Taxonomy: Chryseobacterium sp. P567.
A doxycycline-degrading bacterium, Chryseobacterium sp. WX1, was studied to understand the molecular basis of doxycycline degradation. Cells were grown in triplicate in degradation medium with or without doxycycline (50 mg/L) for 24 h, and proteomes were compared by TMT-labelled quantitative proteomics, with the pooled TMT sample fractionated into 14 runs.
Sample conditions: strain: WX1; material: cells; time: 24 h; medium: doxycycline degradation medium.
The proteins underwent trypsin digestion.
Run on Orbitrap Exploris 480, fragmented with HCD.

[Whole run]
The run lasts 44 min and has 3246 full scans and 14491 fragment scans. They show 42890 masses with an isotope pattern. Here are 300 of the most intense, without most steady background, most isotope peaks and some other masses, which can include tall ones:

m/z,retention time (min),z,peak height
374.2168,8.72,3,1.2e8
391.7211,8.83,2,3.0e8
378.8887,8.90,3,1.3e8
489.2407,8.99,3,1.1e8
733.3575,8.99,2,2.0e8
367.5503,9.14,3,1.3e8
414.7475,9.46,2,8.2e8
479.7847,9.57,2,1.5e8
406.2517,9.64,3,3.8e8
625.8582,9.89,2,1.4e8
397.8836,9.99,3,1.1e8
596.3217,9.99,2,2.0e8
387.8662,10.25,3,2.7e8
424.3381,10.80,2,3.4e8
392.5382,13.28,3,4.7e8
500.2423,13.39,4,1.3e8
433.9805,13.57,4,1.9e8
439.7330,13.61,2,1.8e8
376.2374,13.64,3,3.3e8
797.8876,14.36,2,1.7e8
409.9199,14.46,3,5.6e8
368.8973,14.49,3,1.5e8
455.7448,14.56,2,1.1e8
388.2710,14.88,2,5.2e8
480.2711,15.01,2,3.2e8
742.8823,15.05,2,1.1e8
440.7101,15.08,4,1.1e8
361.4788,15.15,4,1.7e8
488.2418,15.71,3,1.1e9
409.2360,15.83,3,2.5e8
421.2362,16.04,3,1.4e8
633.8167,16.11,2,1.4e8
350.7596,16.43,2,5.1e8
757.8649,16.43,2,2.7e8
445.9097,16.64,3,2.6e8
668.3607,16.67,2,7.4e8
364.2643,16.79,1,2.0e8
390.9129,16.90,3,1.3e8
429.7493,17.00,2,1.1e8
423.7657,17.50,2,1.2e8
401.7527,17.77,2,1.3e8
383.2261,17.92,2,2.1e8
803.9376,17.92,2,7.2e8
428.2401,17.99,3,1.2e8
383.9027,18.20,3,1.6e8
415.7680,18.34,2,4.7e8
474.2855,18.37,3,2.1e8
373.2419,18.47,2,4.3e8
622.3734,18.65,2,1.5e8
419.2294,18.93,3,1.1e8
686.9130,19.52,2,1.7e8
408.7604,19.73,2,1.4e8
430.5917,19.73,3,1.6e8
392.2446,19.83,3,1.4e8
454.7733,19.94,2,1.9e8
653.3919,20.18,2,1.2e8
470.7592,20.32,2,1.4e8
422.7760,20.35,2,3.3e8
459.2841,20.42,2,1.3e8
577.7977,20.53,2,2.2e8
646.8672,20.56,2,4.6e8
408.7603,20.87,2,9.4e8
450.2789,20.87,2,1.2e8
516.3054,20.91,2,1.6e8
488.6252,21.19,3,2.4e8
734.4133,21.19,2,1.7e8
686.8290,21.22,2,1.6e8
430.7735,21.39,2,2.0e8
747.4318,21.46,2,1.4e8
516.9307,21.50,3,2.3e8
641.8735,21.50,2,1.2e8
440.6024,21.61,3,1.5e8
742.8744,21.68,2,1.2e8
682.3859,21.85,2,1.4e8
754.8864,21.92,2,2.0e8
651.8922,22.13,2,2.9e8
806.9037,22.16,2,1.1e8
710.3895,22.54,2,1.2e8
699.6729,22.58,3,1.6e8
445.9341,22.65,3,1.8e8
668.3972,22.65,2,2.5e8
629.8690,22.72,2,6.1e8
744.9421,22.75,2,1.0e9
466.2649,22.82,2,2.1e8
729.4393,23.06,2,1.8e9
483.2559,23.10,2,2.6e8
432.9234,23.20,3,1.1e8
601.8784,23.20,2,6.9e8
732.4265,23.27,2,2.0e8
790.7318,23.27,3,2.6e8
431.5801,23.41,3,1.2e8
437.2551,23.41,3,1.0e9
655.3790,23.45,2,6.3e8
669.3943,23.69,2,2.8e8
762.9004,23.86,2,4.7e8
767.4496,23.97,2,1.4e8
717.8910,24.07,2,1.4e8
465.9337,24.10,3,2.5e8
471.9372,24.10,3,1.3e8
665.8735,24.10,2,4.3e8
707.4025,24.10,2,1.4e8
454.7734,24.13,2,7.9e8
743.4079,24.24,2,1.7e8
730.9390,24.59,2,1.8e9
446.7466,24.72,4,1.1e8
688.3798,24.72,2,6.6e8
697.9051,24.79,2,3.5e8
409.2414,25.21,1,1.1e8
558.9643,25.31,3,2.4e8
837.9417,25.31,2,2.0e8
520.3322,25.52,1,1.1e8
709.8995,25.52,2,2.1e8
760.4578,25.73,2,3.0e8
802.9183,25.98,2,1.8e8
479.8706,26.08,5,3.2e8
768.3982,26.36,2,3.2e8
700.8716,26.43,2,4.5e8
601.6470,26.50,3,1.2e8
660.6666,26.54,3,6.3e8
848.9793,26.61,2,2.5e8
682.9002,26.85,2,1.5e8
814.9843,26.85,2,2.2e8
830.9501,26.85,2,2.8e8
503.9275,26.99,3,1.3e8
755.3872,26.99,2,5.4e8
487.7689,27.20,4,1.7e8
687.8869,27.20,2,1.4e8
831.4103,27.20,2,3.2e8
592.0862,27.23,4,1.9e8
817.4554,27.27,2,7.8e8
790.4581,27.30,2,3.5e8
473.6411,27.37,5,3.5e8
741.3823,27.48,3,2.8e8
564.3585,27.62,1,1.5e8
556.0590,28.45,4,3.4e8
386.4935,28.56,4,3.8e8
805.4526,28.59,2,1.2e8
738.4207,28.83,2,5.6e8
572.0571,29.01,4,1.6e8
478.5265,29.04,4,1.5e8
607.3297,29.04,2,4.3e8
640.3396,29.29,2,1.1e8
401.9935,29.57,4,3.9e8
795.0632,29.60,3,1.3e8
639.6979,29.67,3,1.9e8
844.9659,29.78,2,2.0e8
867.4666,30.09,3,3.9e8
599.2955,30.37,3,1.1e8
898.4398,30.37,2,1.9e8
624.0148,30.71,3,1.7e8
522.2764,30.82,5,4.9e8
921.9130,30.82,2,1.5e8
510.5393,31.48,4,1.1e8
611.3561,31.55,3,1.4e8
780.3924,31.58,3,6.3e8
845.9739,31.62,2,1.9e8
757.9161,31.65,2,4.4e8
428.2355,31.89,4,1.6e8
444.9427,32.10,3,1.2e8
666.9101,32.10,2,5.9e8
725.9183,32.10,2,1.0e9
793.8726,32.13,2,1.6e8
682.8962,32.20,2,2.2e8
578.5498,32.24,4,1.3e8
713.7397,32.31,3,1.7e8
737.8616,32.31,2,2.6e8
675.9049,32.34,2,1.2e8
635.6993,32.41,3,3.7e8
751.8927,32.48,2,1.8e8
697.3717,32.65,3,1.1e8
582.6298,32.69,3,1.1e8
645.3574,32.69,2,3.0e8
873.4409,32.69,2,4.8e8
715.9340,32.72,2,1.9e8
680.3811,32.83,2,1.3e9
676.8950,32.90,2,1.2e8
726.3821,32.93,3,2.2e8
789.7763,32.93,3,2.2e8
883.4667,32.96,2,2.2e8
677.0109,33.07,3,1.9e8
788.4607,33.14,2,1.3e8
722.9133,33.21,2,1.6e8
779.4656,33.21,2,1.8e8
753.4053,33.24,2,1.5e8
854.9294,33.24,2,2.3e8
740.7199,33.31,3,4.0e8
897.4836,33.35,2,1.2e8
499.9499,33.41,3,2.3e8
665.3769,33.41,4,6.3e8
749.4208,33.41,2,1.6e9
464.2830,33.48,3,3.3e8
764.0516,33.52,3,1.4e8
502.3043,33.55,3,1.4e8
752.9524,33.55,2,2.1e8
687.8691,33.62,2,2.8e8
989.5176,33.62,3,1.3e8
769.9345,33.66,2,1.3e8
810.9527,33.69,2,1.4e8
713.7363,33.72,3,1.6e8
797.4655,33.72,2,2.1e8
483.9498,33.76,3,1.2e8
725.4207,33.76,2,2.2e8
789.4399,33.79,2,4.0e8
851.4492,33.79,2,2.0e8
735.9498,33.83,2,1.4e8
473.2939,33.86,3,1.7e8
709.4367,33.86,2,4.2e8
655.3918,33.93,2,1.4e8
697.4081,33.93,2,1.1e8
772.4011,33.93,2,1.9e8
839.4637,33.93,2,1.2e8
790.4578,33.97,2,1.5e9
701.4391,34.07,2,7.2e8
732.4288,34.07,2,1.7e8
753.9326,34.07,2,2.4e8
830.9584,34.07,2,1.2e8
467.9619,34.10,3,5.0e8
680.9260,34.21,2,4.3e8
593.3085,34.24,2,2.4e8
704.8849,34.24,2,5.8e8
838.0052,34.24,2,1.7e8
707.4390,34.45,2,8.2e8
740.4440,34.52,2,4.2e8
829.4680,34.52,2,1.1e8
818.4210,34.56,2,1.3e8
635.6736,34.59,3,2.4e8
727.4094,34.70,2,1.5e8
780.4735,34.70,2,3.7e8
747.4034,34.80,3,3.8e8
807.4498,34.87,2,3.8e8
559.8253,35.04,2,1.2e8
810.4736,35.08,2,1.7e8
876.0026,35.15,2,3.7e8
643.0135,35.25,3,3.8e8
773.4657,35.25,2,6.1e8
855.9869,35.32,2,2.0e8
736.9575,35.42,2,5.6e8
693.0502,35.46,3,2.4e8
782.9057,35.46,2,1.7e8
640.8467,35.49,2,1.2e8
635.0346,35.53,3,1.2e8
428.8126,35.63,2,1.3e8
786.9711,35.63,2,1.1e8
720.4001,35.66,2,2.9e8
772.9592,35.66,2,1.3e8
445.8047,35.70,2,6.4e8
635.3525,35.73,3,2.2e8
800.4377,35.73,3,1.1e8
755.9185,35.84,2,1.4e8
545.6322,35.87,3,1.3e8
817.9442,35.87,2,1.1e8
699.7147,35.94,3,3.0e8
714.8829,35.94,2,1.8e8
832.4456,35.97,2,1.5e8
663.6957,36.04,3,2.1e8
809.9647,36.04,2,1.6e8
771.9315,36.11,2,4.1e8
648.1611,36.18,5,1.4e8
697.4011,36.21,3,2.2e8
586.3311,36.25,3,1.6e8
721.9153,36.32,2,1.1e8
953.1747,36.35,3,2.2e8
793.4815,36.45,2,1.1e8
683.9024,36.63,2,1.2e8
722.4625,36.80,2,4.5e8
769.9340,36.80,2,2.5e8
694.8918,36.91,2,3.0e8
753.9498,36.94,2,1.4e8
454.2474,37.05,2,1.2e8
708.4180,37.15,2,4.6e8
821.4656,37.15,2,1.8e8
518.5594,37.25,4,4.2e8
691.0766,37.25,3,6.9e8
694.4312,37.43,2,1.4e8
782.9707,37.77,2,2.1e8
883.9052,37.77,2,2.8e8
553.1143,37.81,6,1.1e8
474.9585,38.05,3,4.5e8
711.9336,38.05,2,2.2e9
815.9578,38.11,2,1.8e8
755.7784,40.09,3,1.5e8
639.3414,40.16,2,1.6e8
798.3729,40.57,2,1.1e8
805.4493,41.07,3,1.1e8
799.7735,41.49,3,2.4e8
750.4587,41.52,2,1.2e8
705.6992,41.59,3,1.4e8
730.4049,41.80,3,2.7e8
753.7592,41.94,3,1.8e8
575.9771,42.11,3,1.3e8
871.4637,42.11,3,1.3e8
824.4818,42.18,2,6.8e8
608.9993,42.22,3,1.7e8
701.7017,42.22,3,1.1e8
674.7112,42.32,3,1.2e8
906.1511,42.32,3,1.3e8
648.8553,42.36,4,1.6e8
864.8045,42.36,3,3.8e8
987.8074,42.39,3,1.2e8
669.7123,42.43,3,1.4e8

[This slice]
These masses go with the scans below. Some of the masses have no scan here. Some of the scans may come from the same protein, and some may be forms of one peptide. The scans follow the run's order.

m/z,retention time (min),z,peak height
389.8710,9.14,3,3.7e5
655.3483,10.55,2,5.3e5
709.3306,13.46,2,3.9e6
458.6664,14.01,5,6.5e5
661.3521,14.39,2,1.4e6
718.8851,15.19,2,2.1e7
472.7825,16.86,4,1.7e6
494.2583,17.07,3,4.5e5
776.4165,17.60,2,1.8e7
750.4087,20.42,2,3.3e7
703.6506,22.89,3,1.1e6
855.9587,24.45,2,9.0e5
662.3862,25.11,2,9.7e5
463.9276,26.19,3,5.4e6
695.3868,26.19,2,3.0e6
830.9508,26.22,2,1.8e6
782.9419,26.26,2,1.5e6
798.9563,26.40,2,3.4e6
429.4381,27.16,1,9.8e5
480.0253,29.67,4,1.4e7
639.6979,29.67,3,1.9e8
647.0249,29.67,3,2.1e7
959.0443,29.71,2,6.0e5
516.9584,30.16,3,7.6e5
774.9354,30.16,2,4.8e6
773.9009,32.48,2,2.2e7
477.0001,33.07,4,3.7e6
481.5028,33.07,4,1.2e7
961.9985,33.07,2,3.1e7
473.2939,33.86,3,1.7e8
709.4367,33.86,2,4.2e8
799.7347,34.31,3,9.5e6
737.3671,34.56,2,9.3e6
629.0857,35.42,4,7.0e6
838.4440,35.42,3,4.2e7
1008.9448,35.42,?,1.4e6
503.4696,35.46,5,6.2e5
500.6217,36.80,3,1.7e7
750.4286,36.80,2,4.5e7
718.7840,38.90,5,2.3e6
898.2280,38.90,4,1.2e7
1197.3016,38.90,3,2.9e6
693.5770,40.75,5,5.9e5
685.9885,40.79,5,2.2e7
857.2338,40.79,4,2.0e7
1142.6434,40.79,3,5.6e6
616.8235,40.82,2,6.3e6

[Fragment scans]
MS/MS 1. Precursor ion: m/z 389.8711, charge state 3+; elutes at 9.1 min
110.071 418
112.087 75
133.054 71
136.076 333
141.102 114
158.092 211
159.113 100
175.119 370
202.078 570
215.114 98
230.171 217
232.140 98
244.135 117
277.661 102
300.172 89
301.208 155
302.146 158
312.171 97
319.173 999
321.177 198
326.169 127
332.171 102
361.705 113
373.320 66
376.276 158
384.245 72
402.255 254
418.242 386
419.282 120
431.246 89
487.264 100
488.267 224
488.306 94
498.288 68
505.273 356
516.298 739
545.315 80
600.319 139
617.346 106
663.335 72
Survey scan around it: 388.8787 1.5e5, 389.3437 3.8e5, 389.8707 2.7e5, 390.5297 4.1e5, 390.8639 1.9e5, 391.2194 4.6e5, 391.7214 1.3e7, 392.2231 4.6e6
Fragment assignments:
ion	m/z
y1	175.12
y2	232.14
y3	319.17
y4	418.24
y5	505.27
b1	301.21
b2	402.26
b3	516.30
b4	663.34
y1-NH3	158.09
y2-NH3	215.11
y3-NH3	302.15
y5-H2O	487.26
y5-H2O^2	244.14
b2-H2O	384.25
b3-H2O	498.29
a3	488.31
imm(R-NH3)	112.09
whole tag	230.17
Best candidate: [+229.1629]-ATNM[+15.9949]SVSGR
Match confidence: secure, 99%

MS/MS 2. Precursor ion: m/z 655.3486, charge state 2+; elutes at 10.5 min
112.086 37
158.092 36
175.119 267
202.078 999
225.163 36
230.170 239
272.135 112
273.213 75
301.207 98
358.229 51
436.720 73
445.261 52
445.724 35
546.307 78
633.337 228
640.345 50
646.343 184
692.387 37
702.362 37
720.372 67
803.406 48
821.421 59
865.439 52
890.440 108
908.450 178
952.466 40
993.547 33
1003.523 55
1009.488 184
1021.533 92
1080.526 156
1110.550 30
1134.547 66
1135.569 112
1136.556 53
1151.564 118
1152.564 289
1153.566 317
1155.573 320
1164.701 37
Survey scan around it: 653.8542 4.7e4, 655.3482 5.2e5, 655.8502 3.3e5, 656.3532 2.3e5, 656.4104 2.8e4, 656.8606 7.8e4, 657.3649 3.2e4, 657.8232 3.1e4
Fragment assignments:
ion	m/z
y1	175.12
y8	865.44
y9	952.47
y10	1009.49
b1	301.21
b2	358.23
b3	445.26
b4	546.31
b5	633.34
b6	720.37
b7	821.42
b8	908.45
b9	1021.53
b10	1135.57
y1-NH3	158.09
y2-NH3	272.14
b6-H2O	702.36
b7-H2O	803.41
b8-H2O	890.44
b9-H2O	1003.52
a1	273.21
parent-H2O^2	646.34
imm(R-NH3)	112.09
whole tag	230.17
Best candidate: [+229.1629]-AGSTSSTSINR
Match confidence: secure, 99%

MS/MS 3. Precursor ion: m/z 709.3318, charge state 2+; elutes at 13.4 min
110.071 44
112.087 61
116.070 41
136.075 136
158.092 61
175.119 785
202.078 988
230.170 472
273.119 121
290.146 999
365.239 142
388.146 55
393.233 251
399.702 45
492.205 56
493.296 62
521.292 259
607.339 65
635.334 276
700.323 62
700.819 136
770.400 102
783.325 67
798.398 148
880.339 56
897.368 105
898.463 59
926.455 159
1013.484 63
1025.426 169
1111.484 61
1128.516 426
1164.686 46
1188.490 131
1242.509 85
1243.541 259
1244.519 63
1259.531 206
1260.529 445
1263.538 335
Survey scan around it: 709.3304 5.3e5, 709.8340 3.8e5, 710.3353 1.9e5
Fragment assignments:
ion	m/z
y1	175.12
y2	290.15
y4	492.21
y6	783.33
y7	897.37
y8	1025.43
b1	393.23
b2	521.29
b3	635.33
b4	798.40
b5	926.46
b6	1013.48
b7	1128.52
b8	1243.54
y1-NH3	158.09
y2-NH3	273.12
y3-NH3	388.15
y7-NH3	880.34
b7-NH3	1111.48
a1	365.24
a2	493.30
a3	607.34
a4	770.40
a5	898.46
parent-H2O^2	700.32
parent-NH3^2	700.82
imm(R-NH3)	112.09
imm(Y)	136.08
whole tag	230.17
Best candidate: [+229.1629]-YQNYQSDDR
Match confidence: secure, 99%

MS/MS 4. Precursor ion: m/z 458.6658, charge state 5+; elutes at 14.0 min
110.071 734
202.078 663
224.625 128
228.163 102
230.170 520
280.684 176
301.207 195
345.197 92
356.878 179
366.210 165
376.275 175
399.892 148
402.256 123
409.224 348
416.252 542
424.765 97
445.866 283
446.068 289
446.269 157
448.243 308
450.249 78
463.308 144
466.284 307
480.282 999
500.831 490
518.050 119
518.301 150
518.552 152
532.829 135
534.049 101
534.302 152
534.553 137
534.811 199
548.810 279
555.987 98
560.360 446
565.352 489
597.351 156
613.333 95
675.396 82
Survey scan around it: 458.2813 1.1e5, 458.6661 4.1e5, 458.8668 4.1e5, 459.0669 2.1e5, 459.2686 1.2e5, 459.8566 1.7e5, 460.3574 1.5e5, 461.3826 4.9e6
Fragment assignments:
ion	m/z
y1	376.28
y2	463.31
y3	560.36
y3^2	280.68
y5^2	532.83
y6^2	597.35
b1	345.20
b3^2	416.25
b4^2	480.28
b5^2	548.81
b5^3	366.21
b6^2	613.33
b6^3	409.22
y5-CH4SO^2	500.83
y6-CH4SO^2	565.35
parent-CH4SO^5	445.87
imm(H)	110.07
whole tag	230.17
parent-CH4SO^5 isotope	446.07
parent-CH4SO^5 2nd isotope	446.27
Best candidate: [+229.1629]-DK[+229.1629]EQHEM[+15.9949]K[+229.1629]PSK[+229.1629]
Match confidence: probable, 95%

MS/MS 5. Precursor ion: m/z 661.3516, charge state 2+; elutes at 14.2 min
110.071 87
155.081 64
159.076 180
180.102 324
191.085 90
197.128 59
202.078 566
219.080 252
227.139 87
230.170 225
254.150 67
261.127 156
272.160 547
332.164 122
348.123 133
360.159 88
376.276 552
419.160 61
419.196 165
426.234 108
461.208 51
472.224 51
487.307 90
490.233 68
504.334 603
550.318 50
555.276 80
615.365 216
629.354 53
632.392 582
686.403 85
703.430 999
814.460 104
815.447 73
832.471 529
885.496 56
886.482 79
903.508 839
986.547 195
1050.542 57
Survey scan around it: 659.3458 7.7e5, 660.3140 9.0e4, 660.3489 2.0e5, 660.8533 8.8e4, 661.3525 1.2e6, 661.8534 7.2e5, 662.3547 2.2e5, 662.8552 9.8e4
Fragment assignments:
ion	m/z
y1	376.28
y2	504.33
y3	632.39
y4	703.43
y5	832.47
y6	903.51
y7	1050.54
b2	159.08
b3	272.16
b4	419.20
b5	490.23
y2-NH3	487.31
y3-NH3	615.37
y4-NH3	686.40
y5-H2O	814.46
y5-NH3	815.45
y6-H2O	885.50
y6-NH3	886.48
y7-CH4SO	986.55
b3-H2O	254.15
b5-CH4SO	426.23
b5-H2O	472.22
b6-CH4SO	555.28
parent-CH4SO^2	629.35
internal M[+15.9949]A-CO	191.09
internal M[+15.9949]A	219.08
internal LM[+15.9949]	261.13
internal ALM[+15.9949]	332.16
internal M[+15.9949]AE	348.12
internal M[+15.9949]AEA	419.16
internal LM[+15.9949]AE	461.21
whole tag	230.17
Best candidate: SALM[+15.9949]AEAQQK[+229.1629]
Match confidence: secure, 99%

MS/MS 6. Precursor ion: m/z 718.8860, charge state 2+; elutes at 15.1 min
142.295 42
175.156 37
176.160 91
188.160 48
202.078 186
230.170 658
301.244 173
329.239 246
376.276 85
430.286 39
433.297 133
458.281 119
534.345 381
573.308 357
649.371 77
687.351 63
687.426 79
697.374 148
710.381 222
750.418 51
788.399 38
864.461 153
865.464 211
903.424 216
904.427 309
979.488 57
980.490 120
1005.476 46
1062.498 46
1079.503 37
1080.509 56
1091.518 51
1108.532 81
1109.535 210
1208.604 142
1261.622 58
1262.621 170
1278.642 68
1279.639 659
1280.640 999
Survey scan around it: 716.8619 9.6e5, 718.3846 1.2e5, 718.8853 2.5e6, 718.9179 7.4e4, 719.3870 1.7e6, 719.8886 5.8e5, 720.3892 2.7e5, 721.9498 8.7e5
Fragment assignments:
ion	m/z
y1	376.28
y2	433.30
y3	534.35
y4	649.37
y5	750.42
y6	864.46
y7	979.49
y8	1108.53
b1	329.24
b2	458.28
b3	573.31
b4	687.35
b5	788.40
b6	903.42
a1	301.24
a2	430.29
whole tag	230.17
Best candidate: [+229.1629]-VEDNTDTGK[+229.1629]
Match confidence: secure, 99%

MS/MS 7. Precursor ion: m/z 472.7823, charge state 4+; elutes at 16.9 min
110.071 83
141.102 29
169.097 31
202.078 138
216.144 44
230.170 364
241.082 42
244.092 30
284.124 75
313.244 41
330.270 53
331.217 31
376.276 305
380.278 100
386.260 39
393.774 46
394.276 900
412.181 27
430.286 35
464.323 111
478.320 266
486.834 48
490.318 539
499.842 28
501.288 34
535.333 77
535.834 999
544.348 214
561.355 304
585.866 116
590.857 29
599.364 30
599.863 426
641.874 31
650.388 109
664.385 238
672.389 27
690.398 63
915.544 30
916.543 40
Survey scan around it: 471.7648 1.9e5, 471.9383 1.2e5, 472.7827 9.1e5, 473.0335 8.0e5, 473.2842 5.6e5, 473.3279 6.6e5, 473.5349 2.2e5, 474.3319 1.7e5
Fragment assignments:
ion	m/z
y1	376.28
y2	490.32
y3	561.36
y4	690.40
b1	331.22
b2	430.29
b3^2	394.28
b5^2	478.32
b6^2	535.83
b7^2	599.86
b8^2	664.39
y4-H2O	672.39
b7-H2O^2	590.86
internal PA-CO	141.10
internal PA	169.10
internal DQ	244.09
internal PAD	284.12
internal PADQ	412.18
whole tag	230.17
Best candidate: [+229.1629]-TVK[+229.1629]PADQEANK[+229.1629]
Match confidence: secure, 99%

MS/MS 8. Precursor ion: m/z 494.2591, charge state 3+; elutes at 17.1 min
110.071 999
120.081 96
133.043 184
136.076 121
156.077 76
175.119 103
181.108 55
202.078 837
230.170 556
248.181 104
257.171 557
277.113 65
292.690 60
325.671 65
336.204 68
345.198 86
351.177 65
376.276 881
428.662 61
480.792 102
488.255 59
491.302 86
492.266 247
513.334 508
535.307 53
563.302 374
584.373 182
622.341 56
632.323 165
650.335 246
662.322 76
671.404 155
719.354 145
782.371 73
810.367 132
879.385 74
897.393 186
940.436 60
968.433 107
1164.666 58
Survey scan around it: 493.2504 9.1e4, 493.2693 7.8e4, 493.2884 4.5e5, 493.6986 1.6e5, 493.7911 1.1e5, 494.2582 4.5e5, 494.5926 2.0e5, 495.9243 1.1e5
Fragment assignments:
ion	m/z
y1	376.28
y2	513.33
y2^2	257.17
y3	584.37
y3^2	292.69
y4	671.40
y4^2	336.20
b1	345.20
b2	492.27
b3	563.30
b4	650.34
b5	810.37
b6	897.39
b7	968.43
b4-H2O	632.32
b6-H2O	879.39
a3	535.31
a4	622.34
a5	782.37
a7	940.44
parent-H2O^3	488.26
imm(H)	110.07
imm(F)	120.08
imm(C(cam))	133.04
whole tag	230.17
Best candidate: [+229.1629]-DFASC[+57.0215]SAHK[+229.1629]
Match confidence: secure, 99%

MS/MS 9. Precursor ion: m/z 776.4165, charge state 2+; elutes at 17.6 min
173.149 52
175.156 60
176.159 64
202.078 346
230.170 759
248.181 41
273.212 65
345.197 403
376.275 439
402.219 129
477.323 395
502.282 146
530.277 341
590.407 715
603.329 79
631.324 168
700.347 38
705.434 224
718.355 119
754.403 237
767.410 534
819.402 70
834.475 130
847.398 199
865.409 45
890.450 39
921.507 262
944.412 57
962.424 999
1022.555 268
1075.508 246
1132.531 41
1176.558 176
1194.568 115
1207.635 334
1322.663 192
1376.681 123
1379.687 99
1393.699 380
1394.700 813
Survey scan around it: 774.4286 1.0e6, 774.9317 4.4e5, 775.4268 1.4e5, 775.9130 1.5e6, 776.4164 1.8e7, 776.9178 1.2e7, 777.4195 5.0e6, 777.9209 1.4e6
Fragment assignments:
ion	m/z
y1	376.28
y2	477.32
y3	590.41
y4	705.43
y5	834.48
y6	921.51
y7	1022.56
y9	1207.64
b1	345.20
b2	402.22
b3	530.28
b4	631.32
b5	718.36
b6	847.40
b7	962.42
b8	1075.51
b9	1176.56
b5-H2O	700.35
b7-H2O	944.41
a3	502.28
a4	603.33
a6	819.40
parent-H2O^2	767.41
whole tag	230.17
Best candidate: [+229.1629]-DGQTSEDITK[+229.1629]
Match confidence: secure, 99%

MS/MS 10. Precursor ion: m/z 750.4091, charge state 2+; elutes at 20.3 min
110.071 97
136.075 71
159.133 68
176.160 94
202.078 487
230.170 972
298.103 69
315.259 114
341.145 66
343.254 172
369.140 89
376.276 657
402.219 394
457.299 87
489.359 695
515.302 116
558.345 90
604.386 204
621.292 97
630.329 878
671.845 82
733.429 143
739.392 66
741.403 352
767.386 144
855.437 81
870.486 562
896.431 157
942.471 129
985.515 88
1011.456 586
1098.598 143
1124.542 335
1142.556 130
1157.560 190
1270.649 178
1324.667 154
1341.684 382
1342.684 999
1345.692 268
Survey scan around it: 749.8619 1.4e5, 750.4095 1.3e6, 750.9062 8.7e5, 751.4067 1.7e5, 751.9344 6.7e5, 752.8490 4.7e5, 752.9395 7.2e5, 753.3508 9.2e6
Fragment assignments:
ion	m/z
y1	376.28
y2	489.36
y3	604.39
y4	733.43
y5	870.49
y6	985.52
y7	1098.60
b2	402.22
b3	515.30
b4	630.33
b5	767.39
b6	896.43
b7	1011.46
b8	1124.54
a5	739.39
parent-H2O^2	741.40
imm(H)	110.07
whole tag	230.17
Best candidate: [+229.1629]-GDLDHEDLK[+229.1629]
Match confidence: secure, 99%

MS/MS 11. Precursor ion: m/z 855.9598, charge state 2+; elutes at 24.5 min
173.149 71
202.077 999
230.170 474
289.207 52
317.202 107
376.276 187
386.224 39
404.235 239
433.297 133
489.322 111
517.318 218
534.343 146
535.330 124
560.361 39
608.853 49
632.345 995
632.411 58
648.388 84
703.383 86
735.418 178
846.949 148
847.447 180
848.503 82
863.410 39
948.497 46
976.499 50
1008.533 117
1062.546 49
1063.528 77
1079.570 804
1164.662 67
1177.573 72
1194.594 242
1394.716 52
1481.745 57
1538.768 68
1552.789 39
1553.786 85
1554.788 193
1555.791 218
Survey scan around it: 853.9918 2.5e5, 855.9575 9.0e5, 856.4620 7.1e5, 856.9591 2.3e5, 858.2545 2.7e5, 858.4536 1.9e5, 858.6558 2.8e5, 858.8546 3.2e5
Fragment assignments:
ion	m/z
y1	376.28
y2	433.30
y3	534.34
y4	648.39
y5	735.42
y6	848.50
y7	1008.53
y8	1079.57
y9	1194.59
y11	1394.72
b1	317.20
b2	404.24
b3	517.32
b4	632.35
b5	703.38
b6	863.41
b7	976.50
b8	1063.53
b9	1177.57
y8-NH3	1062.55
b2-H2O	386.22
a1	289.21
a3	489.32
a7	948.50
parent-H2O^2	846.95
parent-NH3^2	847.45
whole tag	230.17
Best candidate: [+229.1629]-SSLDAC[+57.0215]LSNTGK[+229.1629]
Match confidence: secure, 99%

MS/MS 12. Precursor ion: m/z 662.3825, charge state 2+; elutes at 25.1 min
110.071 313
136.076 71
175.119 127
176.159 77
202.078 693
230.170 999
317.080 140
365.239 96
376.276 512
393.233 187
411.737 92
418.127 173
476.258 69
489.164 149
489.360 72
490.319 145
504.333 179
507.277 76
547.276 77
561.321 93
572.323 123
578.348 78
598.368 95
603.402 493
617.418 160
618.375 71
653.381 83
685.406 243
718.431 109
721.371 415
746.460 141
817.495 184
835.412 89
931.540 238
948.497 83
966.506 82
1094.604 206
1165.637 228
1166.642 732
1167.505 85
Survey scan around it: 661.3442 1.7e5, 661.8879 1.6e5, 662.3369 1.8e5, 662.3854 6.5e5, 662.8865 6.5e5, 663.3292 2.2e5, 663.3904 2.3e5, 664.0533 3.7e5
Fragment assignments:
ion	m/z
y1	376.28
y2	489.36
y4	603.40
y5	718.43
y6	817.50
y8	931.54
b1	393.23
b3	507.28
b5	721.37
b7	835.41
b8	948.50
a1	365.24
parent-H2O^2	653.38
imm(Y)	136.08
whole tag	230.17
Best candidate: [+229.1629]-YGGVDGGLK[+229.1629]
Match confidence: probable, 90%

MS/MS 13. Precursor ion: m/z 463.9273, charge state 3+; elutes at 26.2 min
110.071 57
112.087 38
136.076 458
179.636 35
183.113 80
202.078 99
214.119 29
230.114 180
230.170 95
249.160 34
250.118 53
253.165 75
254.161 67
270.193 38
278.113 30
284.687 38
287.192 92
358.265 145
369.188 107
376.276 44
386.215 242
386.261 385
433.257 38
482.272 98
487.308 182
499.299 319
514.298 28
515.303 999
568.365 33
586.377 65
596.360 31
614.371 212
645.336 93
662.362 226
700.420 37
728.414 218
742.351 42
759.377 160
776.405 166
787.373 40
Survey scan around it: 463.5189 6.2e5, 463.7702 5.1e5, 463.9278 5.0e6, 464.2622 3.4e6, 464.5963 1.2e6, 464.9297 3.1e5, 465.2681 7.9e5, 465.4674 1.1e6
Fragment assignments:
ion	m/z
y2	230.11
y3	386.22
y4	499.30
y5	662.36
y6	776.41
b1	287.19
b2	386.26
b3	515.30
b4	614.37
b5	728.41
y3-NH3	369.19
y4-NH3	482.27
y5-NH3	645.34
y6-NH3	759.38
b4-H2O	596.36
a2	358.27
a3	487.31
a4	586.38
a5	700.42
internal VN	214.12
internal NY-CO	250.12
internal RP	254.16
internal IR	270.19
internal NY	278.11
internal YIR	433.26
imm(R-NH3)	112.09
imm(Y)	136.08
whole tag	230.17
Best candidate: [+229.1629]-GVEVNYIRPN
Match confidence: secure, 99%

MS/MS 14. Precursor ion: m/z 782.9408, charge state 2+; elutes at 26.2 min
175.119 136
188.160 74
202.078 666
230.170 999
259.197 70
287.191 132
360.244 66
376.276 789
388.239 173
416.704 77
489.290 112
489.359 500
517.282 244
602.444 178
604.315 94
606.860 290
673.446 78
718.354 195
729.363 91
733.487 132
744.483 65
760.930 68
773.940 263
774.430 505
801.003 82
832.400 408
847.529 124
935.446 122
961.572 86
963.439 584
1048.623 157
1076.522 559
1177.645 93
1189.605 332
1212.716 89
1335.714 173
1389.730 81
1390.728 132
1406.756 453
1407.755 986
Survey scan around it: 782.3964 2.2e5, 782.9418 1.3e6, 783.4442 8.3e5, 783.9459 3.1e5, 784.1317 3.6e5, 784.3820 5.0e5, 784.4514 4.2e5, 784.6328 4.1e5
Fragment assignments:
ion	m/z
y1	376.28
y2	489.36
y3	602.44
y4	733.49
y5	847.53
y6	961.57
y8	1177.65
b1	287.19
b2	388.24
b3	517.28
b4	604.32
b5	718.35
b6	832.40
b7	963.44
b8	1076.52
b9	1189.61
a1	259.20
a2	360.24
a3	489.29
a7	935.45
parent-H2O^2	773.94
parent-NH3^2	774.43
whole tag	230.17
Best candidate: [+229.1629]-GTESNNMIIK[+229.1629]
Match confidence: secure, 99%

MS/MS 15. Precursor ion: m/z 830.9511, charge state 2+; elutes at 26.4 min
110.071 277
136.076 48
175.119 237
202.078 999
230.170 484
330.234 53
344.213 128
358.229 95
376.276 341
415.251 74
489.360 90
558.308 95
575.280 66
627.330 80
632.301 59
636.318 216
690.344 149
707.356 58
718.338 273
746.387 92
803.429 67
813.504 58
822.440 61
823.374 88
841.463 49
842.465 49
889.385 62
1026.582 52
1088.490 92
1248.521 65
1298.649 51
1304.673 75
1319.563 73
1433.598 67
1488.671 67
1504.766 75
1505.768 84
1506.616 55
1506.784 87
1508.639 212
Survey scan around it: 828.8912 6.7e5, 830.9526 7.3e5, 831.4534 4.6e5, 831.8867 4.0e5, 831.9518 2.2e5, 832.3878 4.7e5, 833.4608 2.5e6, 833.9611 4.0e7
Fragment assignments:
ion	m/z
y1	376.28
y5	841.46
b1	358.23
b3	636.32
b4	707.36
a1	330.23
parent-NH3^2	822.44
imm(Y)	136.08
whole tag	230.17
y5 isotope	842.47
Best candidate: [+229.1629]-QYDALSTNYK[+229.1629]
Match confidence: secure, 99%

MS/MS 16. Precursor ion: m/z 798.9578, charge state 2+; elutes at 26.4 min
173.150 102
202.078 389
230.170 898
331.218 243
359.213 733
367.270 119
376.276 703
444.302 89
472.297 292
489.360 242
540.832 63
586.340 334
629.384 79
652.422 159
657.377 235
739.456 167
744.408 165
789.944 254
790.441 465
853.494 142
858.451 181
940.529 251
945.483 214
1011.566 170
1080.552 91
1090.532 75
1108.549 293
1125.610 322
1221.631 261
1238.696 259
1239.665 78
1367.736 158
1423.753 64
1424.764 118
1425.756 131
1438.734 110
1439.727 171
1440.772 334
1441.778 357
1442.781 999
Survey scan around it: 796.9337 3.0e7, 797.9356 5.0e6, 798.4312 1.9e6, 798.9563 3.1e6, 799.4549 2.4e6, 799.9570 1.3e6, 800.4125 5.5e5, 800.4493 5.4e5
Fragment assignments:
ion	m/z
y1	376.28
y2	489.36
y3	652.42
y4	739.46
y5	853.49
y6	940.53
y7	1011.57
y8	1125.61
y9	1238.70
b1	359.21
b2	472.30
b3	586.34
b4	657.38
b5	744.41
b6	858.45
b7	945.48
b8	1108.55
b9	1221.63
b8-H2O	1090.53
a1	331.22
a2	444.30
a4	629.38
a8	1080.55
parent-H2O^2	789.94
parent-NH3^2	790.44
whole tag	230.17
Best candidate: [+229.1629]-EINASNSYIK[+229.1629]
Match confidence: probable, 90%

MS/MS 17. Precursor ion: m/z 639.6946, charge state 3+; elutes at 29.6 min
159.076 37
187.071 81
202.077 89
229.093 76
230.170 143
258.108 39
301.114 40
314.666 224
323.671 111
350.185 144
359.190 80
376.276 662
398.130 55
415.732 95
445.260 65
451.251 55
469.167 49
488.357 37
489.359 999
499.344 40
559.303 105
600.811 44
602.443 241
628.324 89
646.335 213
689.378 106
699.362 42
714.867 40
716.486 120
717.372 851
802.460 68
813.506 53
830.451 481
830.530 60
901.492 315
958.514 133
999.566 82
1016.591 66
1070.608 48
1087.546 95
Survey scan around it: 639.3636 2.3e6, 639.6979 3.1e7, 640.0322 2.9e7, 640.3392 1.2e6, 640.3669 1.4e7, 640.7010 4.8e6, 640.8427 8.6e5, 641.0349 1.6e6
Fragment assignments:
ion	m/z
y1	376.28
y2	489.36
y3	602.44
y4	716.49
y5	830.53
y7	1016.59
b2	445.26
b3	559.30
b4	646.34
b5	717.37
b6	830.45
b7	901.49
b8	958.51
y5-NH3	813.51
y7-NH3	999.57
y8-NH3	1070.61
b4-H2O	628.32
b5-H2O	699.36
a5	689.38
a6	802.46
internal SA	159.08
internal GE	187.07
internal NN	229.09
internal AGE	258.11
internal GEN	301.11
whole tag	230.17
Best candidate: [+229.1629]-SQNSALAGENNLLK[+229.1629]
Match confidence: probable, 90%

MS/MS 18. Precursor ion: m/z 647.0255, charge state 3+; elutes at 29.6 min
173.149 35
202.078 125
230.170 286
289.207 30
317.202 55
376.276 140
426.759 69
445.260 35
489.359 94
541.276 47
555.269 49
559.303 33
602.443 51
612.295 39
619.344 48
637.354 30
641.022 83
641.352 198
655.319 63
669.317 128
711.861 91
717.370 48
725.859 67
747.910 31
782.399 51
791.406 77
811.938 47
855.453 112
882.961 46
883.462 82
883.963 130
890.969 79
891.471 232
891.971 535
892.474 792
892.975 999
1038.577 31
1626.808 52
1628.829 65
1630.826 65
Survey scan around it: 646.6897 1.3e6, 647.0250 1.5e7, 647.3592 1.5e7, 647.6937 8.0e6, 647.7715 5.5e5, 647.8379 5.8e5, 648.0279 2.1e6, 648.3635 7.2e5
Relative to scan 17, the neutral mass is about 21.99 Da heavier. Shared peaks include that scan's b2, b3, b5, y1, y2 and y3. Moved by the same mass: that scan's y7 to 1038.58.
Fragment assignments:
ion	m/z
y1	376.28
y2	489.36
y3	602.44
y7	1038.58
y12^2	747.91
y13^2	811.94
b1	317.20
b2	445.26
b3	559.30
b5	717.37
a1	289.21
parent-H2O^3	641.02
parent-NH3^3	641.35
whole tag	230.17
Best candidate: [+229.1629]-SQNSALAGENNLLK[+229.1629] plus a sodium ion in place of a proton (+21.982 Da), site not determined
Match confidence: favoured, 75%

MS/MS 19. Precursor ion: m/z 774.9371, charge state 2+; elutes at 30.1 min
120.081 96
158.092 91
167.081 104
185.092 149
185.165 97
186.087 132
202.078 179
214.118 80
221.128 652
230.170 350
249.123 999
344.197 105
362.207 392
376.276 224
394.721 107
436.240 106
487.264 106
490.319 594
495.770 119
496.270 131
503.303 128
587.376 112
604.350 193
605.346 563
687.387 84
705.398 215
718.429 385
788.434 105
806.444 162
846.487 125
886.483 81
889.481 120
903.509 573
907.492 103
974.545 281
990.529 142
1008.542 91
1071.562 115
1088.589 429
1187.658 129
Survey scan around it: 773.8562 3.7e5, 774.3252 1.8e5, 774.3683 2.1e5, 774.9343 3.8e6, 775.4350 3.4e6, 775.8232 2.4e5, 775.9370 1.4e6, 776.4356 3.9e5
Fragment assignments:
ion	m/z
y1	376.28
y2	490.32
y3	605.35
y4	718.43
y5	846.49
y6	903.51
y7	974.55
y8	1088.59
y9	1187.66
b2	249.12
b3	362.21
y6-NH3	886.48
y8-NH3	1071.56
b3-H2O	344.20
a2	221.13
internal NA-CO	158.09
internal NA	186.09
internal VN	214.12
imm(F)	120.08
whole tag	230.17
Best candidate: TFLVNAGQIDNK[+229.1629]
Match confidence: probable, 90%

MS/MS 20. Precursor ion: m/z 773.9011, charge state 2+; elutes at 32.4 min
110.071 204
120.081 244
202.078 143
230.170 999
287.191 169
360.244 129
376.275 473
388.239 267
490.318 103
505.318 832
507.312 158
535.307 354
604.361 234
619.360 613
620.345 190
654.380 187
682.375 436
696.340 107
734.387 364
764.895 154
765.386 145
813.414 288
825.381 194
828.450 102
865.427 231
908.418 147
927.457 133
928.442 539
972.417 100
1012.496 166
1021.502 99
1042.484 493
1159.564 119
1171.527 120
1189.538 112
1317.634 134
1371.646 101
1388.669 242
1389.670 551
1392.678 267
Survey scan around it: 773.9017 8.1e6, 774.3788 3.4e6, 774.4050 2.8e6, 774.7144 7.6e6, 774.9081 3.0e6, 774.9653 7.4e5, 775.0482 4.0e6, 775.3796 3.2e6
Fragment assignments:
ion	m/z
y1	376.28
y2	505.32
y3	620.35
y4	734.39
y5	865.43
y6	1012.50
y7	1159.56
b1	287.19
b2	388.24
b3	535.31
b4	682.38
b5	813.41
b6	927.46
b7	1042.48
b8	1171.53
a2	360.24
a3	507.31
a4	654.38
parent-H2O^2	764.90
parent-NH3^2	765.39
imm(F)	120.08
whole tag	230.17
Best candidate: [+229.1629]-GTFFMNN[+0.9840]EK[+229.1629]
Match confidence: favoured, 80%
Competing matches: [+229.1629]-GTFFMN[+0.9840]NEK[+229.1629] (outside chance, 15%)
Too few site-determining ions to place the modification firmly.

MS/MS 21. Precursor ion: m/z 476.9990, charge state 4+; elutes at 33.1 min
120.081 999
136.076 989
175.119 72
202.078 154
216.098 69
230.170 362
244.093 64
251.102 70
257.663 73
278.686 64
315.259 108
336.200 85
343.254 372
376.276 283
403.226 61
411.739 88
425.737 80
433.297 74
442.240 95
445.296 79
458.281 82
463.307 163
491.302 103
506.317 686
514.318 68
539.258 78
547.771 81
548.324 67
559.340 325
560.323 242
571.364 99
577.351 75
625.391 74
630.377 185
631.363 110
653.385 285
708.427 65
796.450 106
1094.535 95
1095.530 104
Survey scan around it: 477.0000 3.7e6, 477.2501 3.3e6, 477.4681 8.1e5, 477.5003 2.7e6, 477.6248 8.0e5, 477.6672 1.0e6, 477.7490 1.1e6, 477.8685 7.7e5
Fragment assignments: no ion series assigned
Best candidate: unassigned

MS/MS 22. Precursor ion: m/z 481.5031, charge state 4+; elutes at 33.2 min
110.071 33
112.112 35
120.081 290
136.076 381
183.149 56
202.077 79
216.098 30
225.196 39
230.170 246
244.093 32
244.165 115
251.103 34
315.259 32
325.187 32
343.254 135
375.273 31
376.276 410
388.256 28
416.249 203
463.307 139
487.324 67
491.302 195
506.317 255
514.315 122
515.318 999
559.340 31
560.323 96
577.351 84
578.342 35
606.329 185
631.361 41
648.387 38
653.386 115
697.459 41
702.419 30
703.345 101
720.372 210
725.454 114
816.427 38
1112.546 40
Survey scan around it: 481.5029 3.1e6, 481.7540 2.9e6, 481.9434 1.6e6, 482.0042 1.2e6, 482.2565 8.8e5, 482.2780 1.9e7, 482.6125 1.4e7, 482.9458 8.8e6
Fragment assignments:
ion	m/z
y1	376.28
y2	463.31
y3	577.35
y4	648.39
b1	343.25
b2	506.32
b3	653.39
b7	1112.55
y3-H2O	559.34
y3-NH3	560.32
y4-NH3	631.36
a1	315.26
internal TN	216.10
internal NE	244.09
imm(F)	120.08
imm(Y)	136.08
whole tag	230.17
Best candidate: [+229.1629]-LYFTNEDYANSK[+229.1629]
Match confidence: secure, 99%

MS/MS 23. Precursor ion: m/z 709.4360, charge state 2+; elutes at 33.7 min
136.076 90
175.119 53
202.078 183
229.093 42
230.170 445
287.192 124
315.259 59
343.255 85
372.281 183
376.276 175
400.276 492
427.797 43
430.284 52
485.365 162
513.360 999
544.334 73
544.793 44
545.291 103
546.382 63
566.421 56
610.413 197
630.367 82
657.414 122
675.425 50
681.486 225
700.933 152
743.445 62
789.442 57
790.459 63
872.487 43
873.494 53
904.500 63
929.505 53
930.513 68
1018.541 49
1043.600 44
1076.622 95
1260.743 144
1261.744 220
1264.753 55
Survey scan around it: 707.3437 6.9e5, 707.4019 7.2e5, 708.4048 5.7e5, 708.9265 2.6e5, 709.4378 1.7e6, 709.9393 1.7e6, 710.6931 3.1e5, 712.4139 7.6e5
Fragment assignments:
ion	m/z
y1	376.28
y3	546.38
y4	675.43
b1	343.26
b2	430.28
b4	630.37
b5	743.45
b6	872.49
y4-H2O	657.41
a1	315.26
whole tag	230.17
Best candidate: [+229.1629]-LSAEIEGIK[+229.1629]
Match confidence: secure, 99%

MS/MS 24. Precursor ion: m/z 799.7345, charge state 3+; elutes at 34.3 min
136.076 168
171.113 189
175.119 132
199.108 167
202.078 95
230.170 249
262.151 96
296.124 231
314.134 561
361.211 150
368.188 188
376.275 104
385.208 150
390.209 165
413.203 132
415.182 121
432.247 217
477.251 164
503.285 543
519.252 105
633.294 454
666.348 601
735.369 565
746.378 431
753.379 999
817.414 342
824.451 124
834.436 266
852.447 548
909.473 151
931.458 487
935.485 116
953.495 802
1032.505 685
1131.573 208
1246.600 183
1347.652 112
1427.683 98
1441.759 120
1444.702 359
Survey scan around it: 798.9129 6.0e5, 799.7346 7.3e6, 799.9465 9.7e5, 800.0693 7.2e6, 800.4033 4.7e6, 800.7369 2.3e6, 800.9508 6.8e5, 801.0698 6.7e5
Fragment assignments:
ion	m/z
y1	175.12
y2	262.15
y3	390.21
y4	519.25
y5	633.29
y6	746.38
y7	817.41
y8	931.46
y9	1032.51
y10	1131.57
y11	1246.60
y12	1347.65
y13	1444.70
b1	361.21
b2	432.25
b3	503.29
b4	666.35
b5	753.38
b6	852.45
b7	953.50
y13-NH3	1427.68
b5-H2O	735.37
b6-H2O	834.44
b7-H2O	935.49
a6	824.45
internal TP-CO	171.11
internal TP	199.11
internal PTD-H2O	296.12
internal PTD	314.13
internal SVTP	385.21
internal PTDV	413.20
internal TPTD	415.18
imm(Y)	136.08
whole tag	230.17
Best candidate: [+229.1629]-MAAYSVTPTDVTNAINEQSR
Match confidence: secure, 99%

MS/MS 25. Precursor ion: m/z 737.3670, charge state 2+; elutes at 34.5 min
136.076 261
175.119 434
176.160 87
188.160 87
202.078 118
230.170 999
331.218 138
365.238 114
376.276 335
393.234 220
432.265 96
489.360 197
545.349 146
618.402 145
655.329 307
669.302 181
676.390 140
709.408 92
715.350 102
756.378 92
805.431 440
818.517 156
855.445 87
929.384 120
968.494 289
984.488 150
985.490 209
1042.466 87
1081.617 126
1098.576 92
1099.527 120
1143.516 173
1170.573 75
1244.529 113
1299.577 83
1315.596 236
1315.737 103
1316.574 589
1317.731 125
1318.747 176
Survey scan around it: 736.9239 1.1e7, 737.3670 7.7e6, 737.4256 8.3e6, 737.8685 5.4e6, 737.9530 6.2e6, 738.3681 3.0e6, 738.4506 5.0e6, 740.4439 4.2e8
Fragment assignments:
ion	m/z
y1	175.12
y5	669.30
y7	929.38
y8	1042.47
y9	1143.52
b1	331.22
b2	432.27
b3	545.35
b4	676.39
b5	805.43
b6	968.49
b7	1099.53
b8	1170.57
imm(Y)	136.08
whole tag	230.17
Best candidate: [+229.1629]-TTLMEYMAER
Match confidence: secure, 99%
Likely also present: [+229.1629]-YFDTVEIK[+229.1629] (2+), giving y1 376.28, y2 489.36, y3 618.40, b3 655.33, b4 756.38, y5 818.52, b5 855.45, b6 984.49

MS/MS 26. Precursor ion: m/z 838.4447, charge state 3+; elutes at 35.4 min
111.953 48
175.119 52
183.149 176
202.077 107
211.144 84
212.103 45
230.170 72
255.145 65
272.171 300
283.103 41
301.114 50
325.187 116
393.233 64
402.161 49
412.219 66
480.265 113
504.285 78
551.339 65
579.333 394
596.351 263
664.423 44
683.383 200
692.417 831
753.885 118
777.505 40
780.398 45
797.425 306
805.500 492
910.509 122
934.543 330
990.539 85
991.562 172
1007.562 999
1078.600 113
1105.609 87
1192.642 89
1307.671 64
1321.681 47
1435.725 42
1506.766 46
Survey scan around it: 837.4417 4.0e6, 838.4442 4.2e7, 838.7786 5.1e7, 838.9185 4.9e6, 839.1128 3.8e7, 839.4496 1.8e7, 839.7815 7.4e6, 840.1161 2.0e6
Fragment assignments:
ion	m/z
y1	175.12
y2	272.17
y5	596.35
y6	683.38
y7	797.43
y8	910.51
y9	1007.56
y9^2	504.29
y10	1078.60
y11	1192.64
y12	1307.67
b1	393.23
b2	480.27
b3	579.33
b4	692.42
b5	805.50
b6	934.54
b7	991.56
b8	1105.61
b10	1321.68
b11	1435.73
b12	1506.77
y2-NH3	255.15
y7-NH3	780.40
y9-NH3	990.54
a3	551.34
a4	664.42
a5	777.51
internal PL-CO	183.15
internal PL	211.14
internal PN	212.10
internal EGN-H2O	283.10
internal EGN	301.11
internal PLN	325.19
internal EGNT	402.16
internal PLNS	412.22
whole tag	230.17
Best candidate: [+229.1629]-YSVLIEGNTDNAPLNSPNLPR
Match confidence: secure, 99%

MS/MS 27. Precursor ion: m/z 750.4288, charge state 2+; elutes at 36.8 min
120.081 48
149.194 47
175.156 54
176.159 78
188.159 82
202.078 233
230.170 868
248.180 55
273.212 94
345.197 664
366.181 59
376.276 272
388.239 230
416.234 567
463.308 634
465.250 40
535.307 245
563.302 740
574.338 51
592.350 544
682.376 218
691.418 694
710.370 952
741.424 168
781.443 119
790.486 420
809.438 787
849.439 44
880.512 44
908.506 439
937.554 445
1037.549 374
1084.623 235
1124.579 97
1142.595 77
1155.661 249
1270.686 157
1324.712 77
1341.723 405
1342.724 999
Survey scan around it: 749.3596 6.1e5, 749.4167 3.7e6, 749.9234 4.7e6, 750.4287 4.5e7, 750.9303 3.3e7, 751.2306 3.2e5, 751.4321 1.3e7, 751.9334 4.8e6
Fragment assignments:
ion	m/z
y1	376.28
y2	463.31
y3	592.35
y4	691.42
y5	790.49
y6	937.55
y7	1084.62
y8	1155.66
b1	345.20
b2	416.23
b3	563.30
b4	710.37
b5	809.44
b6	908.51
b7	1037.55
b8	1124.58
y3-H2O	574.34
a2	388.24
a3	535.31
a4	682.38
a5	781.44
a6	880.51
parent-H2O^2	741.42
internal AFF	366.18
internal AFFV	465.25
imm(F)	120.08
whole tag	230.17
Best candidate: [+229.1629]-DAFFVVESK[+229.1629]
Match confidence: secure, 99%

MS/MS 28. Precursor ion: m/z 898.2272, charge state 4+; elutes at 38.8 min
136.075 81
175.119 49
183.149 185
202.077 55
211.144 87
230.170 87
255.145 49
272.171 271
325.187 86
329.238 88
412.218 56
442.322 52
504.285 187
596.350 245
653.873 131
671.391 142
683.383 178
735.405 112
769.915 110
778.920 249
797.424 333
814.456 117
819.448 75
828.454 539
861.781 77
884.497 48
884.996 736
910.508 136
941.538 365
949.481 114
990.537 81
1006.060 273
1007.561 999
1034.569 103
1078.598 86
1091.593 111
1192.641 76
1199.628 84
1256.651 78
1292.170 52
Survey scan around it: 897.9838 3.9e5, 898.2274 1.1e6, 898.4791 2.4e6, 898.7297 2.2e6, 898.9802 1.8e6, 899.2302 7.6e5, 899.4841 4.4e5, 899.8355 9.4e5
Compared with scan 26, the neutral mass is about 1076.57 Da heavier. The peaks in common include scan 26's y5, y6, y7, y8, y9, y9^2, y10 and y11.
Fragment assignments:
ion	m/z
y1	175.12
y2	272.17
y5	596.35
y6	683.38
y7	797.42
y8	910.51
y9	1007.56
y9^2	504.29
y10	1078.60
y11	1192.64
b1	329.24
b2	442.32
b4	671.39
b6	949.48
b7^2	653.87
b8^2	735.41
b9^2	778.92
b10^2	828.45
b11^2	885.00
b12^2	941.54
b13^2	1006.06
b14^2	1034.57
b15^2	1091.59
b17^2	1199.63
b18^2	1256.65
b19^2	1292.17
y2-NH3	255.15
y9-NH3	990.54
b9-H2O^2	769.92
b10-H2O^2	819.45
internal PL-CO	183.15
internal PL	211.14
internal PLN	325.19
internal PLNS	412.22
imm(Y)	136.08
whole tag	230.17
Best candidate: [+229.1629]-VINDYDK[+229.1629]YSVLIEGNTDNAPLNSPNLPR
Match confidence: secure, 99%

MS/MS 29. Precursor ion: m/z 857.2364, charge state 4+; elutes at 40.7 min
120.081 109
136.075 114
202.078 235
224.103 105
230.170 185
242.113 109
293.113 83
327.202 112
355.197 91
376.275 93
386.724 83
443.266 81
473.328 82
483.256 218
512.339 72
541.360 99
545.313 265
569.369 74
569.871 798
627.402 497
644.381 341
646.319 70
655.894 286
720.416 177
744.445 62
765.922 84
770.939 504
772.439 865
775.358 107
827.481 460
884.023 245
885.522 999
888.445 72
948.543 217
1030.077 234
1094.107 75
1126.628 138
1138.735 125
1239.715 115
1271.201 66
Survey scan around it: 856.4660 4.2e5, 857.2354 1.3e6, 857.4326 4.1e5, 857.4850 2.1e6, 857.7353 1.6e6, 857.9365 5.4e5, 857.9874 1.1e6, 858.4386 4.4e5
Fragment assignments:
ion	m/z
y1	376.28
y2	473.33
y4	627.40
y6^2	541.36
y7	1138.74
y7^2	569.87
y9^2	655.89
y10^2	720.42
y11^2	770.94
y12^2	827.48
y13^2	884.02
y14^2	948.54
y15^2	1030.08
y16^2	1094.11
y20^2	1271.20
b3	545.31
b4	644.38
b5	772.44
b6	885.52
b9	1126.63
b10	1239.72
y3-H2O	512.34
a5	744.45
internal PSG-H2O	224.10
internal PSG	242.11
internal YE	293.11
internal VVQ	327.20
internal LPSG	355.20
internal PSGLQ	483.26
internal PSGLQY	646.32
imm(Y)	136.08
whole tag	230.17
Best candidate: [+229.1629]-ESVVQLPSGLQYEIITEGDGPK[+229.1629]PGPK[+229.1629]
Match confidence: secure, 99%

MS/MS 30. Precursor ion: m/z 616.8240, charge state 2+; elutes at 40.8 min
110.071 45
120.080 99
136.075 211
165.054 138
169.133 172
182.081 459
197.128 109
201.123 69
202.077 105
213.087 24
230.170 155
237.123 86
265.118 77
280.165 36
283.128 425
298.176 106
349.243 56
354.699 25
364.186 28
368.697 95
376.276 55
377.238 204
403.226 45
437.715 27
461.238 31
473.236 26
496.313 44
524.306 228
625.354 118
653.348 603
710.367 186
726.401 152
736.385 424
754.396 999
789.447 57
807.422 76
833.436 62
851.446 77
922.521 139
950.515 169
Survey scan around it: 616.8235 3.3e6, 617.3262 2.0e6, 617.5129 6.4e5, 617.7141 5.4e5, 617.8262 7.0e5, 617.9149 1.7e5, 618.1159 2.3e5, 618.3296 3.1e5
Fragment assignments:
ion	m/z
y1	182.08
y2	283.13
b1	377.24
b2	524.31
b3	653.35
b4	754.40
b5	851.45
b6	950.52
y2-H2O	265.12
y3-H2O	364.19
y4-H2O	461.24
b4-H2O	736.39
b5-H2O	833.44
a1	349.24
a2	496.31
a3	625.35
a4	726.40
a6	922.52
internal PV-CO	169.13
internal PV	197.13
internal VT	201.12
internal TPV-H2O	280.17
internal TPV	298.18
imm(F)	120.08
imm(Y)	136.08
whole tag	230.17
Best candidate: [+229.1629]-FFETPVTY
Match confidence: secure, 99%

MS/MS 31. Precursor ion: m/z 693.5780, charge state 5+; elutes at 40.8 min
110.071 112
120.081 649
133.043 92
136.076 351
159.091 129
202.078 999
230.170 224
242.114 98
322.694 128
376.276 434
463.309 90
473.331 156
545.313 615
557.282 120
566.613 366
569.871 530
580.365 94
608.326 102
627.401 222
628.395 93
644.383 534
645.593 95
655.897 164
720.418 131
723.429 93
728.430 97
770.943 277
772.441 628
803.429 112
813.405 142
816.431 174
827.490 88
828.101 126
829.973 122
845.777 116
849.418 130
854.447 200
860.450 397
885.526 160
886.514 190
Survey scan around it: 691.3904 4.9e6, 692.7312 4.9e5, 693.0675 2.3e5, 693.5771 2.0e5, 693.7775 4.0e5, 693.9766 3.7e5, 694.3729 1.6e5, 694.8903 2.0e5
Relative to scan 29, the neutral mass is about 37.94 Da heavier. Recurring here: that scan's y1, y2, y4, y7^2, y9^2, y10^2, y11^2 and y12^2.
Fragment assignments:
ion	m/z
y1	376.28
y2	473.33
y4	627.40
y7^2	569.87
y9^2	655.90
y10^2	720.42
y11^2	770.94
y12^2	827.49
y19^3	828.10
y20^3	860.45
b3	545.31
b4	644.38
b5	772.44
b6	885.53
internal PSG	242.11
imm(Y)	136.08
whole tag	230.17
Best candidate: [+229.1629]-ESVVQLPSGLQYEIITEGDGPK[+229.1629]PGPK[+229.1629] plus a calcium ion in place of two protons (+37.947 Da), site not determined
Match confidence: probable, 90%

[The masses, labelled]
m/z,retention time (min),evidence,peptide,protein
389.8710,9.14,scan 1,[+229.1629]-ATNM[+15.9949]SVSGR,OmpA-like domain-containing protein (A0A411DI26)
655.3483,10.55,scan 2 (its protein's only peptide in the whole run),[+229.1629]-AGSTSSTSINR,NADPH-dependent oxidoreductase (A0A411DQ36) (rests on one peptide)
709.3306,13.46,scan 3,[+229.1629]-YQNYQSDDR,SusC/RagA family TonB-linked outer membrane protein (A0A0N0IX52)
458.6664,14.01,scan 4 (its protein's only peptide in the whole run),[+229.1629]-DK[+229.1629]EQHEM[+15.9949]K[+229.1629]PSK[+229.1629],Uncharacterized protein (A0A411DRA6) (rests on one peptide)
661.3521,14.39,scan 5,SALM[+15.9949]AEAQQK[+229.1629],Tetratricopeptide repeat protein (A0A411DI06)
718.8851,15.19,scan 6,[+229.1629]-VEDNTDTGK[+229.1629],AAA family ATPase (A0A0N0ZUK8)
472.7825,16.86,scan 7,[+229.1629]-TVK[+229.1629]PADQEANK[+229.1629],Tetratricopeptide repeat protein (A0A411DI06)
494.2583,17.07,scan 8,[+229.1629]-DFASC[+57.0215]SAHK[+229.1629],cysteine desulfurase (A0A5R9PNM5)
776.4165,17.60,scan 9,[+229.1629]-DGQTSEDITK[+229.1629],Efflux RND transporter permease subunit (A0A411DTR5)
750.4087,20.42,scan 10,[+229.1629]-GDLDHEDLK[+229.1629],HlyC/CorC family transporter (A0A411DIB7)
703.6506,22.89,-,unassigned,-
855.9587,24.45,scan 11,[+229.1629]-SSLDAC[+57.0215]LSNTGK[+229.1629],OmpA-like domain-containing protein (A0A411DI26)
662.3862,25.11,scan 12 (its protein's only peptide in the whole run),[+229.1629]-YGGVDGGLK[+229.1629],TonB-dependent receptor (A0A411DH30) (rests on one peptide)
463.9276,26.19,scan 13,[+229.1629]-GVEVNYIRPN,cysteine desulfurase (A0A5R9PNM5)
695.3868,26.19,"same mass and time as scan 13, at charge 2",[+229.1629]-GVEVNYIRPN,cysteine desulfurase (A0A5R9PNM5)
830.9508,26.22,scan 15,[+229.1629]-QYDALSTNYK[+229.1629],OmpA-like domain-containing protein (A0A411DI26)
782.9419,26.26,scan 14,[+229.1629]-GTESNNMIIK[+229.1629],cysteine desulfurase (A0A5R9PNM5)
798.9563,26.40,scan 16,[+229.1629]-EINASNSYIK[+229.1629],OmpA-like domain-containing protein (A0A411DI26)
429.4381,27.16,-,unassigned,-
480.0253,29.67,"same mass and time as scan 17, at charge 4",[+229.1629]-SQNSALAGENNLLK[+229.1629],OmpA-like domain-containing protein (A0A411DI26)
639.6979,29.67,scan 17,[+229.1629]-SQNSALAGENNLLK[+229.1629],OmpA-like domain-containing protein (A0A411DI26)
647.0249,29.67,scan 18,[+229.1629]-SQNSALAGENNLLK[+229.1629] with a sodium ion in place of a proton (+21.982 Da); the site is not settled (uncertain),"OmpA-like domain-containing protein (A0A411DI26), if the peptide is right"
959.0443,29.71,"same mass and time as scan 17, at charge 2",[+229.1629]-SQNSALAGENNLLK[+229.1629],OmpA-like domain-containing protein (A0A411DI26)
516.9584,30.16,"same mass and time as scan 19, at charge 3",TFLVNAGQIDNK[+229.1629],SusC/RagA family TonB-linked outer membrane protein (A0A0N0IX52)
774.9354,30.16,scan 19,TFLVNAGQIDNK[+229.1629],SusC/RagA family TonB-linked outer membrane protein (A0A0N0IX52)
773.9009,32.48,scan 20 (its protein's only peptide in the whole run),[+229.1629]-GTFFMNN[+0.9840]EK[+229.1629] (site uncertain),PorT protein (A0A0N0IXJ1) (rests on one peptide)
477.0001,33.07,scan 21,unassigned,-
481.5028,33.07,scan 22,[+229.1629]-LYFTNEDYANSK[+229.1629],Tetratricopeptide repeat protein (A0A411DI06)
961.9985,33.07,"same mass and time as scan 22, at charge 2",[+229.1629]-LYFTNEDYANSK[+229.1629],Tetratricopeptide repeat protein (A0A411DI06)
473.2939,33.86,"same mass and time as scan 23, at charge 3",[+229.1629]-LSAEIEGIK[+229.1629],cysteine desulfurase (A0A5R9PNM5)
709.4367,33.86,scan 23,[+229.1629]-LSAEIEGIK[+229.1629],cysteine desulfurase (A0A5R9PNM5)
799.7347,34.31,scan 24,[+229.1629]-MAAYSVTPTDVTNAINEQSR,Efflux RND transporter permease subunit (A0A411DTR5)
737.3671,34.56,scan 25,[+229.1629]-TTLMEYMAER,AAA family ATPase (A0A0N0ZUK8)
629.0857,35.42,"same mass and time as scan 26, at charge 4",[+229.1629]-YSVLIEGNTDNAPLNSPNLPR,OmpA-like domain-containing protein (A0A411DI26)
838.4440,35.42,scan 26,[+229.1629]-YSVLIEGNTDNAPLNSPNLPR,OmpA-like domain-containing protein (A0A411DI26)
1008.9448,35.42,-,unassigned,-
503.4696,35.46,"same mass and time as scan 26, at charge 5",[+229.1629]-YSVLIEGNTDNAPLNSPNLPR,OmpA-like domain-containing protein (A0A411DI26)
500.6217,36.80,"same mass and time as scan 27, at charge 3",[+229.1629]-DAFFVVESK[+229.1629],HlyC/CorC family transporter (A0A411DIB7)
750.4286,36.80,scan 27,[+229.1629]-DAFFVVESK[+229.1629],HlyC/CorC family transporter (A0A411DIB7)
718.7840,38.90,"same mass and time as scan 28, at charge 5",[+229.1629]-VINDYDK[+229.1629]YSVLIEGNTDNAPLNSPNLPR,OmpA-like domain-containing protein (A0A411DI26)
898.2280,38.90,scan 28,[+229.1629]-VINDYDK[+229.1629]YSVLIEGNTDNAPLNSPNLPR,OmpA-like domain-containing protein (A0A411DI26)
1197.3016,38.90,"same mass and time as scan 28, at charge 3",[+229.1629]-VINDYDK[+229.1629]YSVLIEGNTDNAPLNSPNLPR,OmpA-like domain-containing protein (A0A411DI26)
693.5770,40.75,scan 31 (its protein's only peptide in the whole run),[+229.1629]-ESVVQLPSGLQYEIITEGDGPK[+229.1629]PGPK[+229.1629] with a calcium ion in place of two protons (+37.947 Da) (unlocalised),Peptidyl-prolyl cis-trans isomerase (A0A411DPS7) (rests on one peptide)
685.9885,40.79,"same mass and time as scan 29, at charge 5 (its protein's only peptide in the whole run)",[+229.1629]-ESVVQLPSGLQYEIITEGDGPK[+229.1629]PGPK[+229.1629],Peptidyl-prolyl cis-trans isomerase (A0A411DPS7) (rests on one peptide)
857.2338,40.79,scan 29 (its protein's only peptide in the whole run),[+229.1629]-ESVVQLPSGLQYEIITEGDGPK[+229.1629]PGPK[+229.1629],Peptidyl-prolyl cis-trans isomerase (A0A411DPS7) (rests on one peptide)
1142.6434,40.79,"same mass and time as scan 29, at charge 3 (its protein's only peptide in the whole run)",[+229.1629]-ESVVQLPSGLQYEIITEGDGPK[+229.1629]PGPK[+229.1629],Peptidyl-prolyl cis-trans isomerase (A0A411DPS7) (rests on one peptide)
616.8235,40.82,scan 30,[+229.1629]-FFETPVTY,SusC/RagA family TonB-linked outer membrane protein (A0A0N0IX52)

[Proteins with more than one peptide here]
- Scans 1, 11, 15, 16, 17, 26 and 28: 7 peptides of OmpA-like domain-containing protein (EU348_01860, A0A411DI26, Chryseobacterium indologenes). These scans cover residues 24-33, 51-64, 72-83, 94-103, 175-202 and 242-250 of its 277 residues. Scan 18 may belong here too.
- Scans 3, 19 and 30: 3 peptides of SusC/RagA family TonB-linked outer membrane protein (AOB46_06790, A0A0N0IX52, Chryseobacterium indologenes). These scans cover residues 275-282, 407-415 and 699-710 of its 982 residues.
- Scans 5, 7 and 22: 3 peptides of Tetratricopeptide repeat protein (EU348_01945, A0A411DI06, Chryseobacterium indologenes). These scans cover residues 280-291, 365-374 and 492-502 of its 550 residues.
- Scans 6 and 25: 2 peptides of AAA family ATPase (AOB46_13940, A0A0N0ZUK8, Chryseobacterium indologenes). These scans cover residues 220-228 and 1252-1261 of its 1600 residues.
- Scans 8, 13, 14 and 23: 4 peptides of cysteine desulfurase (EG352_20990, A0A5R9PNM5, Chryseobacterium indologenes). These scans cover residues 71-80, 113-122, 195-203 and 276-284 of its 391 residues.
- Scans 9 and 24: 2 peptides of Efflux RND transporter permease subunit (EU348_22145, A0A411DTR5, Chryseobacterium indologenes). These scans cover residues 194-213 and 641-650 of its 1048 residues.
- Scans 10 and 27: 2 peptides of HlyC/CorC family transporter (EU348_02550, A0A411DIB7, Chryseobacterium indologenes). These scans cover residues 281-289 and 294-302 of its 452 residues.